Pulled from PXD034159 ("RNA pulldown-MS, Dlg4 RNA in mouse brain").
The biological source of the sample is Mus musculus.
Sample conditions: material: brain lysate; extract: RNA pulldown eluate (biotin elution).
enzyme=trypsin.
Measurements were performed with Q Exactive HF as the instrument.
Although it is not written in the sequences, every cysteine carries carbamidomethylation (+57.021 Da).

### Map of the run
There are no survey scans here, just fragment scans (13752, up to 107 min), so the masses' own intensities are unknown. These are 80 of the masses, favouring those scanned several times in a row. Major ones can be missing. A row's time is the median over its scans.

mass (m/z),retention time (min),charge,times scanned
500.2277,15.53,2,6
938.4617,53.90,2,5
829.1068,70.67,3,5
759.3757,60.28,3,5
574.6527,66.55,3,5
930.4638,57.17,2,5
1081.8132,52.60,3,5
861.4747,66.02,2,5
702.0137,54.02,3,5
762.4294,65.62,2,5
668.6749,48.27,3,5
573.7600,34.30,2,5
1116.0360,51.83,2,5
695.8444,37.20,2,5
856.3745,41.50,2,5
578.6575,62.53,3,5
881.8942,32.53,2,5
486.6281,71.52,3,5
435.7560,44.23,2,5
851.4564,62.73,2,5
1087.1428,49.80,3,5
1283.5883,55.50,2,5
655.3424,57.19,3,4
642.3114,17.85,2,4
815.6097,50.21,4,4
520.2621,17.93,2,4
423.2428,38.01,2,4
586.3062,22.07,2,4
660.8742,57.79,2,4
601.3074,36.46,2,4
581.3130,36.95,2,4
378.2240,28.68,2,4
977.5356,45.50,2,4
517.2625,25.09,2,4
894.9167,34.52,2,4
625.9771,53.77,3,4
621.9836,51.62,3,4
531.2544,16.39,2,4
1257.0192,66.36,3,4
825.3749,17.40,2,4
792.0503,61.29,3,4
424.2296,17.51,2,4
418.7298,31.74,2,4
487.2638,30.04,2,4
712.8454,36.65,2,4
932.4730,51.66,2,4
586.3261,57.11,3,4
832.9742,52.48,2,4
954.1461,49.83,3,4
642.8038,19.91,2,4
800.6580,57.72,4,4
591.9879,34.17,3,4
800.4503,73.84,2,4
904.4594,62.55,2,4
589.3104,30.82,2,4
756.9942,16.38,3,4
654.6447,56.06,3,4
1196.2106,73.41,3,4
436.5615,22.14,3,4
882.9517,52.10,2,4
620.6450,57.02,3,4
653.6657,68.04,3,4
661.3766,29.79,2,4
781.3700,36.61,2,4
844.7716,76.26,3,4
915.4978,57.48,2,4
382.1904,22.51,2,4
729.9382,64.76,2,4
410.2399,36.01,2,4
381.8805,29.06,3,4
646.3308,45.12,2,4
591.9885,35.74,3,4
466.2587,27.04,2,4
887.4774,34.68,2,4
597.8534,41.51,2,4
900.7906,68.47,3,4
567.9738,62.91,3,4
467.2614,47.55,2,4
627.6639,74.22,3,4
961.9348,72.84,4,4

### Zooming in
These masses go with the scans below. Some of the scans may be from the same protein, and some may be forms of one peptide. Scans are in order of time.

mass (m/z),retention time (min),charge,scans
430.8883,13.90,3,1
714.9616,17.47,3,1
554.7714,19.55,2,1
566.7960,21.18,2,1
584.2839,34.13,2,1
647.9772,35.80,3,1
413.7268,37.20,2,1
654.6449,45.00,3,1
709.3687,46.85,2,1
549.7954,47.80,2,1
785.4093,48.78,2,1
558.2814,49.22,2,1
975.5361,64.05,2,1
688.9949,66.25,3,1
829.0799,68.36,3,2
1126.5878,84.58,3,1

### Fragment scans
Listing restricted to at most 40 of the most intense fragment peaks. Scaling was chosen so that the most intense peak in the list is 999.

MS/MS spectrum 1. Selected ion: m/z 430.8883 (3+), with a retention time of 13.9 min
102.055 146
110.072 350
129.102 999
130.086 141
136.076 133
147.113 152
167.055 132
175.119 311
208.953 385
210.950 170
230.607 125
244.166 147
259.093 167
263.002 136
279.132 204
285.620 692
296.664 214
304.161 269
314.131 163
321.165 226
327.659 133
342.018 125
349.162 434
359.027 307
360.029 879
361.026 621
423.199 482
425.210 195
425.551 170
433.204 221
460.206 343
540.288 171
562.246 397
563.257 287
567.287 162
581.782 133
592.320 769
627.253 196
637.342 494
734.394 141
Interpretation: KEELTKEEER
Reliability: 90%
Fragment assignments:
102.055 146 imm E
110.072 350 ?
129.102 999 ?
130.086 141 ?
136.076 133 ?
147.113 152 ?
167.055 132 ?
175.119 311 y1+
208.953 385 ?
210.950 170 ?
230.607 125 ?
244.166 147 ?
259.093 167 ?
263.002 136 ?
279.132 204 ?
285.620 692 ?
296.664 214 ?
304.161 269 y2+
314.131 163 ?
321.165 226 ?
327.659 133 ?
342.018 125 ?
349.162 434 ?
359.027 307 ?
360.029 879 ?
361.026 621 ?
423.199 482 ?
425.210 195 parent-NH3+++
425.551 170 ?
433.204 221 y3+
460.206 343 ?
540.288 171 ?
562.246 397 y4+
563.257 287 ?
567.287 162 ?
581.782 133 y9++
592.320 769 ?
627.253 196 ?
637.342 494 ?
734.394 141 ?

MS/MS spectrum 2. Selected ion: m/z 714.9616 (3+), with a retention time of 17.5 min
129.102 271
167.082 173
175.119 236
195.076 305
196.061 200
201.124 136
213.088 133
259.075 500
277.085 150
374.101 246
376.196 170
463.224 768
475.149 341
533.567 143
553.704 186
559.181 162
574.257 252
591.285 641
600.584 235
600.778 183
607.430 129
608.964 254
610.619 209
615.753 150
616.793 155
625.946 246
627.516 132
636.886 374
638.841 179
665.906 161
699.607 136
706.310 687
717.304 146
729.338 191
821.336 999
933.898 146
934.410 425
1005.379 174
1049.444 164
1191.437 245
Interpretation: EM(+15.99)DTSEKGEADLDDQSSNR
Reliability: 99%
Fragment assignments:
129.102 271 ?
167.082 173 ?
175.119 236 y1+
195.076 305 ?
196.061 200 ?
201.124 136 ?
213.088 133 b2-CH4SO+
259.075 500 b2-H2O+
277.085 150 b2+
374.101 246 b3-H2O+
376.196 170 y3+
463.224 768 y4+
475.149 341 b4-H2O+
533.567 143 ?
553.704 186 ?
559.181 162 ?
574.257 252 y5-NH3+
591.285 641 y5+
600.584 235 ?
600.778 183 ?
607.430 129 ?
608.964 254 ?
610.619 209 ?
615.753 150 ?
616.793 155 ?
625.946 246 ?
627.516 132 ?
636.886 374 ?
638.841 179 ?
665.906 161 ?
699.607 136 ?
706.310 687 y6+
717.304 146 ?
729.338 191 ?
821.336 999 y7+
933.898 146 y17++
934.410 425 y8+
1005.379 174 b9-H2O+
1049.444 164 y9+
1191.437 245 b11-H2O+

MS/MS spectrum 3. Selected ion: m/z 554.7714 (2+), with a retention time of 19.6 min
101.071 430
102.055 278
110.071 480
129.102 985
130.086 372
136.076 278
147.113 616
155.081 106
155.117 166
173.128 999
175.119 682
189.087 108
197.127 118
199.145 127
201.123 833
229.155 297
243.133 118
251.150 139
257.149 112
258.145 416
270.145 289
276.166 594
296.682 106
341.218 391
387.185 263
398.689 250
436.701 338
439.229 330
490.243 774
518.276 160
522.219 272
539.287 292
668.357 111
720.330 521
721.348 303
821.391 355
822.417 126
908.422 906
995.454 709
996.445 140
Interpretation: LSSTSDIEEK
Reliability: 99%
Fragment assignments:
101.071 430 ?
102.055 278 imm E
110.071 480 ?
129.102 985 y1-H2O+
130.086 372 y1-NH3+
136.076 278 ?
147.113 616 y1+
155.081 106 ?
155.117 166 ?
173.128 999 a2+
175.119 682 ?
189.087 108 internal ST
197.127 118 ?
199.145 127 ?
201.123 833 b2+
229.155 297 ?
243.133 118 internal IE
251.150 139 ?
257.149 112 ?
258.145 416 y2-H2O+
270.145 289 b3-H2O+
276.166 594 ?
296.682 106 ?
341.218 391 ?
387.185 263 y3-H2O+
398.689 250 ?
436.701 338 ?
439.229 330 ?
490.243 774 ?
518.276 160 y4+
522.219 272 ?
539.287 292 ?
668.357 111 ?
720.330 521 y6+
721.348 303 ?
821.391 355 y7+
822.417 126 ?
908.422 906 y8+
995.454 709 y9+
996.445 140 ?

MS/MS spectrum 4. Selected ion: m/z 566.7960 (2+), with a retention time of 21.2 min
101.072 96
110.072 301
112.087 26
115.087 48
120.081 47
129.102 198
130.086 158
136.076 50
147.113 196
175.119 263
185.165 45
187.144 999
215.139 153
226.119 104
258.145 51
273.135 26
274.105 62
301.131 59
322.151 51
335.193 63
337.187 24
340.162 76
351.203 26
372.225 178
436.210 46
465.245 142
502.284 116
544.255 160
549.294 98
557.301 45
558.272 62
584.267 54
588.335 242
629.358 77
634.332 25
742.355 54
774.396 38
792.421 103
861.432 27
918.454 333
Interpretation: TIGSGEPGVSTK
Reliability: 99%
Fragment assignments:
101.072 96 ?
110.072 301 ?
112.087 26 ?
115.087 48 ?
120.081 47 ?
129.102 198 y1-H2O+
130.086 158 y1-NH3+
136.076 50 ?
147.113 196 y1+
175.119 263 ?
185.165 45 ?
187.144 999 a2+
215.139 153 b2+
226.119 104 ?
258.145 51 internal IGS
273.135 26 ?
274.105 62 internal SGE
301.131 59 ?
322.151 51 ?
335.193 63 y3+
337.187 24 ?
340.162 76 ?
351.203 26 ?
372.225 178 ?
436.210 46 ?
465.245 142 ?
502.284 116 ?
544.255 160 ?
549.294 98 ?
557.301 45 ?
558.272 62 ?
584.267 54 ?
588.335 242 y6+
629.358 77 ?
634.332 25 ?
742.355 54 ?
774.396 38 y8+
792.421 103 ?
861.432 27 y9+
918.454 333 y10+
Probable second peptide in the scan: TTHYGSLPQK, 2+, precursor 566.29. Ions: 340.162 b3+, 372.225 y3+, 629.358 y6+, 792.421 y7+

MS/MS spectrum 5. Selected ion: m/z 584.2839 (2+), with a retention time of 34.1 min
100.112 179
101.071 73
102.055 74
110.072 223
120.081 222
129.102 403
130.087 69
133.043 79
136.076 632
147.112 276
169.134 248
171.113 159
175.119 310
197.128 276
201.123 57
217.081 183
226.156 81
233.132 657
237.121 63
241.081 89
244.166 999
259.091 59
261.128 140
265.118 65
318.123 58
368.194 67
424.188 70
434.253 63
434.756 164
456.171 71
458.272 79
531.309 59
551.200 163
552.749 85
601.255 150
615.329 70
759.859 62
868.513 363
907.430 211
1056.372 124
Interpretation: M(+15.99)LYEEEIPK
Reliability: 99%
Fragment assignments:
100.112 179 ?
101.071 73 ?
102.055 74 imm E
110.072 223 ?
120.081 222 ?
129.102 403 y1-H2O+
130.087 69 y1-NH3+
133.043 79 ?
136.076 632 imm Y
147.112 276 y1+
169.134 248 ?
171.113 159 ?
175.119 310 ?
197.128 276 b2-CH4SO+
201.123 57 ?
217.081 183 ?
226.156 81 y2-H2O+
233.132 657 a2+
237.121 63 ?
241.081 89 internal EE-H2O
244.166 999 y2+
259.091 59 internal EE
261.128 140 b2+
265.118 65 ?
318.123 58 ?
368.194 67 ?
424.188 70 b3+
434.253 63 ?
434.756 164 ?
456.171 71 ?
458.272 79 ?
531.309 59 ?
551.200 163 internal YEEE
552.749 85 ?
601.255 150 ?
615.329 70 y5+
759.859 62 ?
868.513 363 ?
907.430 211 y7+
1056.372 124 ?

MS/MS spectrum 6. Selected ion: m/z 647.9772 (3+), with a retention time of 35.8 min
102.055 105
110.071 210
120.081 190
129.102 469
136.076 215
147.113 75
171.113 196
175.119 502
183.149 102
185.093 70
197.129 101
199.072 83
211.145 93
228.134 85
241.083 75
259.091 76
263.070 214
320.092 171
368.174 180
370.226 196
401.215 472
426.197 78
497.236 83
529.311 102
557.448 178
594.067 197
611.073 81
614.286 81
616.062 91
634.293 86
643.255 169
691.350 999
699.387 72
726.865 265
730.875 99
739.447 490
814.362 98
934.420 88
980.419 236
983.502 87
Interpretation: LGGDM(+15.99)APSVDEDPLKPER
Reliability: 99%
Fragment assignments:
102.055 105 imm E
110.071 210 ?
120.081 190 ?
129.102 469 ?
136.076 215 ?
147.113 75 ?
171.113 196 b2+
175.119 502 y1+
183.149 102 internal PL-CO
185.093 70 internal PS
197.129 101 ?
199.072 83 ?
211.145 93 internal PL
228.134 85 b3+
241.083 75 ?
259.091 76 ?
263.070 214 internal DM(+15.99)
320.092 171 internal GDM(+15.99)
368.174 180 ?
370.226 196 y6++
401.215 472 y3+
426.197 78 b5-CH4SO+
497.236 83 b6-CH4SO+
529.311 102 y4+
557.448 178 ?
594.067 197 ?
611.073 81 ?
614.286 81 ?
616.062 91 ?
634.293 86 ?
643.255 169 internal PSVDED
691.350 999 y12++
699.387 72 ?
726.865 265 y13++
730.875 99 ?
739.447 490 y6+
814.362 98 ?
934.420 88 ?
980.419 236 ?
983.502 87 ?

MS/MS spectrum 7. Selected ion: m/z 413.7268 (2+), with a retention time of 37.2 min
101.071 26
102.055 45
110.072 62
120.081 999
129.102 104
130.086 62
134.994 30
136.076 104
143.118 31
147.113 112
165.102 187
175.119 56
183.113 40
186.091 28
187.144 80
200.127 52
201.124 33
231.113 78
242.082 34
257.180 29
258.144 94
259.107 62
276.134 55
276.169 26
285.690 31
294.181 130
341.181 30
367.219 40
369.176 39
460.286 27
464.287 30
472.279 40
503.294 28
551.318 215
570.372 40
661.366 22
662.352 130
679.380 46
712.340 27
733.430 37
Interpretation: FQSGLFK
Reliability: 99%
Fragment assignments:
101.071 26 imm Q
102.055 45 ?
110.072 62 ?
120.081 999 imm F
129.102 104 y1-H2O+
130.086 62 y1-NH3+
134.994 30 ?
136.076 104 ?
143.118 31 ?
147.113 112 y1+
165.102 187 ?
175.119 56 ?
183.113 40 ?
186.091 28 ?
187.144 80 ?
200.127 52 ?
201.124 33 ?
231.113 78 ?
242.082 34 ?
257.180 29 ?
258.144 94 internal SGL
259.107 62 b2-NH3+
276.134 55 b2+
276.169 26 y2-H2O+
285.690 31 ?
294.181 130 y2+
341.181 30 ?
367.219 40 ?
369.176 39 ?
460.286 27 ?
464.287 30 y4+
472.279 40 ?
503.294 28 ?
551.318 215 y5+
570.372 40 ?
661.366 22 y6-H2O+
662.352 130 y6-NH3+
679.380 46 y6+
712.340 27 ?
733.430 37 ?

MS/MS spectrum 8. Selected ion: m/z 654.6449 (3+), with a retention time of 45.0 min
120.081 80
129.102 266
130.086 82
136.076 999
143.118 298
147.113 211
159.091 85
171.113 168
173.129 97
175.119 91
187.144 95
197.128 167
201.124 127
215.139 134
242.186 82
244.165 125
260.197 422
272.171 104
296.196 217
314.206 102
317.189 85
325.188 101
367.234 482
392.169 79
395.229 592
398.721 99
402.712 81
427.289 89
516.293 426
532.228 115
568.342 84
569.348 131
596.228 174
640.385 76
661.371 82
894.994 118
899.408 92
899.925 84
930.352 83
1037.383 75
Interpretation: ITVIIGGSYGAGNYGM(+15.99)CGR
Reliability: 90%
Fragment assignments:
120.081 80 ?
129.102 266 ?
130.086 82 ?
136.076 999 imm Y
143.118 298 ?
147.113 211 ?
159.091 85 ?
171.113 168 ?
173.129 97 ?
175.119 91 y1+
187.144 95 a2+
197.128 167 b2-H2O+
201.124 127 ?
215.139 134 b2+
242.186 82 ?
244.165 125 ?
260.197 422 ?
272.171 104 ?
296.196 217 b3-H2O+
314.206 102 b3+
317.189 85 ?
325.188 101 ?
367.234 482 ?
392.169 79 y3+
395.229 592 ?
398.721 99 ?
402.712 81 ?
427.289 89 b4+
516.293 426 ?
532.228 115 y5-CH4SO+
568.342 84 ?
569.348 131 ?
596.228 174 y5+
640.385 76 ?
661.371 82 ?
894.994 118 ?
899.408 92 ?
899.925 84 ?
930.352 83 y8+
1037.383 75 ?

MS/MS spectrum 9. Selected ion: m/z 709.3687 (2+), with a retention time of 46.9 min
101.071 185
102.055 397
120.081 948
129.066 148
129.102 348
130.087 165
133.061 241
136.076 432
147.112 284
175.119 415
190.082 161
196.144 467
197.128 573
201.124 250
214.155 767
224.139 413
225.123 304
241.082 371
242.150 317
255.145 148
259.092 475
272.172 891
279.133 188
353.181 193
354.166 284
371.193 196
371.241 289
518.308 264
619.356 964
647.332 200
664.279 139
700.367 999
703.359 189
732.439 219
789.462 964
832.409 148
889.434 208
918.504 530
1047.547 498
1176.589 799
Interpretation: QLEEEGITFVPR
Reliability: 99%
Fragment assignments:
101.071 185 a1+
102.055 397 imm E
120.081 948 imm F
129.066 148 ?
129.102 348 ?
130.087 165 ?
133.061 241 ?
136.076 432 ?
147.112 284 ?
175.119 415 y1+
190.082 161 ?
196.144 467 ?
197.128 573 internal VP
201.124 250 ?
214.155 767 a2+
224.139 413 b2-H2O+
225.123 304 b2-NH3+
241.082 371 internal EE-H2O
242.150 317 b2+
255.145 148 y2-NH3+
259.092 475 internal EE
272.172 891 y2+
279.133 188 ?
353.181 193 b3-H2O+
354.166 284 b3-NH3+
371.193 196 b3+
371.241 289 y3+
518.308 264 y4+
619.356 964 y5+
647.332 200 ?
664.279 139 ?
700.367 999 parent-H2O++
703.359 189 ?
732.439 219 y6+
789.462 964 y7+
832.409 148 ?
889.434 208 ?
918.504 530 y8+
1047.547 498 y9+
1176.589 799 y10+

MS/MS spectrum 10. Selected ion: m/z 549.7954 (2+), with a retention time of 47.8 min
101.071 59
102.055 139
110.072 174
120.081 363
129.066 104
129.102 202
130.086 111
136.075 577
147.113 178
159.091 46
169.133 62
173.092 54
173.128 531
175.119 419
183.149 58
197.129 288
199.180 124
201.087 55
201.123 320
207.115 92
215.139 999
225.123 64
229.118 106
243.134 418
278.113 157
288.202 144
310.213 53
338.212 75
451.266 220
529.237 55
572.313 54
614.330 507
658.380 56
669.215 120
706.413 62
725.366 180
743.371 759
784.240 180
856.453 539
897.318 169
Interpretation: EIIEYYLR
Reliability: 99%
Fragment assignments:
101.071 59 ?
102.055 139 a1+
110.072 174 ?
120.081 363 ?
129.066 104 ?
129.102 202 ?
130.086 111 ?
136.075 577 imm Y
147.113 178 ?
159.091 46 ?
169.133 62 ?
173.092 54 ?
173.128 531 ?
175.119 419 y1+
183.149 58 ?
197.129 288 ?
199.180 124 ?
201.087 55 ?
201.123 320 ?
207.115 92 ?
215.139 999 a2+
225.123 64 b2-H2O+
229.118 106 ?
243.134 418 b2+
278.113 157 ?
288.202 144 y2+
310.213 53 ?
338.212 75 ?
451.266 220 y3+
529.237 55 ?
572.313 54 ?
614.330 507 y4+
658.380 56 ?
669.215 120 ?
706.413 62 ?
725.366 180 y5-H2O+
743.371 759 y5+
784.240 180 ?
856.453 539 y6+
897.318 169 ?

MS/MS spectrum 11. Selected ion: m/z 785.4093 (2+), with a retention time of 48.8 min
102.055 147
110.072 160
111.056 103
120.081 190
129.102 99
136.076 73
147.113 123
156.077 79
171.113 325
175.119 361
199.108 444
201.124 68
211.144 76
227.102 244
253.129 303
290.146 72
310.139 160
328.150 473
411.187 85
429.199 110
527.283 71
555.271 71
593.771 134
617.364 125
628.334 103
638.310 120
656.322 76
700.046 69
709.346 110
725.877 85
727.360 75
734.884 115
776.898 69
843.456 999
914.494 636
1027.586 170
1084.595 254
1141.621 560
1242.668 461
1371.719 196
Interpretation: TPETGGLAPETLLDR
Reliability: 99%
Fragment assignments:
102.055 147 imm E
110.072 160 ?
111.056 103 ?
120.081 190 ?
129.102 99 ?
136.076 73 ?
147.113 123 ?
156.077 79 ?
171.113 325 a2+
175.119 361 y1+
199.108 444 b2+
201.124 68 ?
211.144 76 ?
227.102 244 internal PE
253.129 303 ?
290.146 72 y2+
310.139 160 b3-H2O+
328.150 473 b3+
411.187 85 b4-H2O+
429.199 110 b4+
527.283 71 ?
555.271 71 ?
593.771 134 ?
617.364 125 y5+
628.334 103 a7+
638.310 120 b7-H2O+
656.322 76 b7+
700.046 69 ?
709.346 110 b8-H2O+
725.877 85 y14-H2O++
727.360 75 b8+
734.884 115 y14++
776.898 69 parent-NH3++
843.456 999 y7+
914.494 636 y8+
1027.586 170 y9+
1084.595 254 y10+
1141.621 560 y11+
1242.668 461 y12+
1371.719 196 y13+

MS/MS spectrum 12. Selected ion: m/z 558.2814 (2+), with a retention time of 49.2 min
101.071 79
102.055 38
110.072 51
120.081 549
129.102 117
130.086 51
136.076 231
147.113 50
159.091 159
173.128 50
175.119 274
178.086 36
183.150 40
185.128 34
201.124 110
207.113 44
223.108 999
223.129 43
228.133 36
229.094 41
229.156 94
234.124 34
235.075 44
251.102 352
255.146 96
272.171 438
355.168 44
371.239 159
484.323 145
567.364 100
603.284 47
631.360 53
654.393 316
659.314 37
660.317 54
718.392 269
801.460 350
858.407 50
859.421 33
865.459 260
Interpretation: SYFSM(+15.99)LVPR
Reliability: 99%
Fragment assignments:
101.071 79 ?
102.055 38 ?
110.072 51 ?
120.081 549 imm F
129.102 117 ?
130.086 51 ?
136.076 231 imm Y
147.113 50 ?
159.091 159 ?
173.128 50 ?
175.119 274 y1+
178.086 36 ?
183.150 40 ?
185.128 34 ?
201.124 110 ?
207.113 44 ?
223.108 999 a2+
223.129 43 ?
228.133 36 ?
229.094 41 ?
229.156 94 ?
234.124 34 ?
235.075 44 internal SM(+15.99)
251.102 352 b2+
255.146 96 y2-NH3+
272.171 438 y2+
355.168 44 ?
371.239 159 y3+
484.323 145 y4+
567.364 100 y5-CH4SO+
603.284 47 ?
631.360 53 y5+
654.393 316 y6-CH4SO+
659.314 37 ?
660.317 54 ?
718.392 269 y6+
801.460 350 y7-CH4SO+
858.407 50 ?
859.421 33 ?
865.459 260 y7+

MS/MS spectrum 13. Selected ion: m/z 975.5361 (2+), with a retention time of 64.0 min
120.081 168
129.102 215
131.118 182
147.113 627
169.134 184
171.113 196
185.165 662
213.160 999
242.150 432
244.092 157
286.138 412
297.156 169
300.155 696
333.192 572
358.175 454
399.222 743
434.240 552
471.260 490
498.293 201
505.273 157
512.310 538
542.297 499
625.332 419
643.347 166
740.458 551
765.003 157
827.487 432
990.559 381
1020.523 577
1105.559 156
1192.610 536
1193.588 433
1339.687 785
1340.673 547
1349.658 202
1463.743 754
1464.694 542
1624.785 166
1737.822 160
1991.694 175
Interpretation: VILGEVFSDYSPAQVVVK
Reliability: 90%
Fragment assignments:
120.081 168 imm F
129.102 215 y1-H2O+
131.118 182 ?
147.113 627 y1+
169.134 184 ?
171.113 196 ?
185.165 662 a2+
213.160 999 b2+
242.150 432 ?
244.092 157 ?
286.138 412 internal GEV
297.156 169 internal PAQ
300.155 696 internal LGE
333.192 572 ?
358.175 454 ?
399.222 743 internal LGEV
434.240 552 ?
471.260 490 ?
498.293 201 ?
505.273 157 ?
512.310 538 b5+
542.297 499 ?
625.332 419 ?
643.347 166 ?
740.458 551 y7+
765.003 157 ?
827.487 432 y8+
990.559 381 y9+
1020.523 577 ?
1105.559 156 b10-H2O+
1192.610 536 y11+
1193.588 433 ?
1339.687 785 y12+
1340.673 547 ?
1349.658 202 ?
1463.743 754 ?
1464.694 542 ?
1624.785 166 ?
1737.822 160 ?
1991.694 175 ?

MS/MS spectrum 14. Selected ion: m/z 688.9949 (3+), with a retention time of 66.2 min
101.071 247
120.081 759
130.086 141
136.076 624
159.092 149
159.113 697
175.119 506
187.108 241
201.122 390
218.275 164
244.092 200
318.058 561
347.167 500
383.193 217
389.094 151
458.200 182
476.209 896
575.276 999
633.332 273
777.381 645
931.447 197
Interpretation: SVLEEYGQDLDQLVEGDR
Reliability: 90%
Fragment assignments:
101.071 247 imm Q
120.081 759 ?
130.086 141 ?
136.076 624 imm Y
159.092 149 ?
159.113 697 a2+
175.119 506 y1+
187.108 241 b2+
201.122 390 ?
218.275 164 ?
244.092 200 internal QD
318.058 561 ?
347.167 500 y3+
383.193 217 ?
389.094 151 ?
458.200 182 y4-H2O+
476.209 896 y4+
575.276 999 y5+
633.332 273 ?
777.381 645 ?
931.447 197 y8+

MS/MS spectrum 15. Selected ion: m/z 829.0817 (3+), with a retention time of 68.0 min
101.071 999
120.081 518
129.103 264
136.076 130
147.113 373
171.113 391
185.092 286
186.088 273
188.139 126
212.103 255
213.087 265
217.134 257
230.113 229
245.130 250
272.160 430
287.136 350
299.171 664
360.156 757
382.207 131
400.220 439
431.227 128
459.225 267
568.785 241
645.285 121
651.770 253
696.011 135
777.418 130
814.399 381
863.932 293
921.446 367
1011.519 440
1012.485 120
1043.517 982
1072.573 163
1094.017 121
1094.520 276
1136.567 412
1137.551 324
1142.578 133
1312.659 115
Interpretation: LGQTPFDVADEGLVEHLEM(+15.99)LQK
Reliability: 90%
Fragment assignments:
101.071 999 imm Q
120.081 518 imm F
129.103 264 y1-H2O+
136.076 130 ?
147.113 373 y1+
171.113 391 b2+
185.092 286 ?
186.088 273 ?
188.139 126 ?
212.103 255 ?
213.087 265 ?
217.134 257 ?
230.113 229 ?
245.130 250 ?
272.160 430 ?
287.136 350 internal GQT
299.171 664 b3+
360.156 757 internal PFD
382.207 131 b4-H2O+
400.220 439 b4+
431.227 128 ?
459.225 267 internal PFDV
568.785 241 ?
645.285 121 internal PFDVAD
651.770 253 ?
696.011 135 ?
777.418 130 y6+
814.399 381 y14++
863.932 293 y15++
921.446 367 y16++
1011.519 440 ?
1012.485 120 ?
1043.517 982 y8+
1072.573 163 ?
1094.017 121 y19++
1094.520 276 y19++ isotope
1136.567 412 ?
1137.551 324 ?
1142.578 133 y9+
1312.659 115 ?

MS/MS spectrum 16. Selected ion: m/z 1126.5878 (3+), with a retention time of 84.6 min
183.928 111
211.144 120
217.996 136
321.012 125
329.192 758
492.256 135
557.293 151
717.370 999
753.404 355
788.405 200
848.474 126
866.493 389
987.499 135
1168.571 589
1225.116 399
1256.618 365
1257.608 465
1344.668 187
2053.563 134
Interpretation: GSLADLPLVPPTSAPLEFLDPLM(+15.99)GAAAPQYPGR
Reliability: 90%
Fragment assignments:
183.928 111 ?
211.144 120 internal LP
217.996 136 ?
321.012 125 ?
329.192 758 y3+
492.256 135 y4+
557.293 151 b6+
717.370 999 y6+
753.404 355 ?
788.405 200 y7+
848.474 126 b9-H2O+
866.493 389 b9+
987.499 135 y10+
1168.571 589 ?
1225.116 399 ?
1256.618 365 y24++
1257.608 465 ?
1344.668 187 y13+
2053.563 134 ?

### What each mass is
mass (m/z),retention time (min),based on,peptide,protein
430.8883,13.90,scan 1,KEELTKEEER,Rbm26
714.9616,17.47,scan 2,EM(+15.99)DTSEKGEADLDDQSSNR,Ppp1r12b
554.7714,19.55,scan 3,LSSTSDIEEK,Ppp1r12b
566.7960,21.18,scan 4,TIGSGEPGVSTK,Rbm26
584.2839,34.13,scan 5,M(+15.99)LYEEEIPK,Ppp1r12b
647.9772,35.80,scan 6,LGGDM(+15.99)APSVDEDPLKPER,Lmtk3
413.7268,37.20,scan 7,FQSGLFK,Ppp1r12b
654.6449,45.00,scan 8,ITVIIGGSYGAGNYGM(+15.99)CGR,Mccc2
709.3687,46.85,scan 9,QLEEEGITFVPR,Sec14l1
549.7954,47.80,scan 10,EIIEYYLR,Sec14l1
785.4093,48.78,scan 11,TPETGGLAPETLLDR,Lmtk3
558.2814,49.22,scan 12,SYFSM(+15.99)LVPR,Ppp1r12b
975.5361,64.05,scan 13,VILGEVFSDYSPAQVVVK,Lmtk3
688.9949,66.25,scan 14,SVLEEYGQDLDQLVEGDR,Neurl4
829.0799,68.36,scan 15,LGQTPFDVADEGLVEHLEM(+15.99)LQK,Ppp1r12b
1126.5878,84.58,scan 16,GSLADLPLVPPTSAPLEFLDPLM(+15.99)GAAAPQYPGR,Lmtk3

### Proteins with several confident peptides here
- Scans 1 and 4: 2 peptides of RNA-binding protein 26 (Rbm26, Q6NZN0). These scans cover residues 107-116 and 498-509 of its 1012 residues.
- Scans 2, 3, 5, 7, 12 and 15: 6 peptides of Protein phosphatase 1 regulatory subunit 12B (Ppp1r12b, Q8BG95). These scans cover residues 282-303, 327-333, 338-346, 491-499, 501-510 and 768-786 of its 976 residues.
- Scans 6, 11, 13 and 16: 4 peptides of Serine/threonine-protein kinase LMTK3 (Lmtk3, Q5XJV6). These scans cover residues 147-164, 712-744, 1014-1028 and 1156-1173 of its 1424 residues.
- Scans 9 and 10: 2 peptides of SEC14-like protein 1 (Sec14l1, A8Y5H7). These scans cover residues 161-180 of its 715 residues.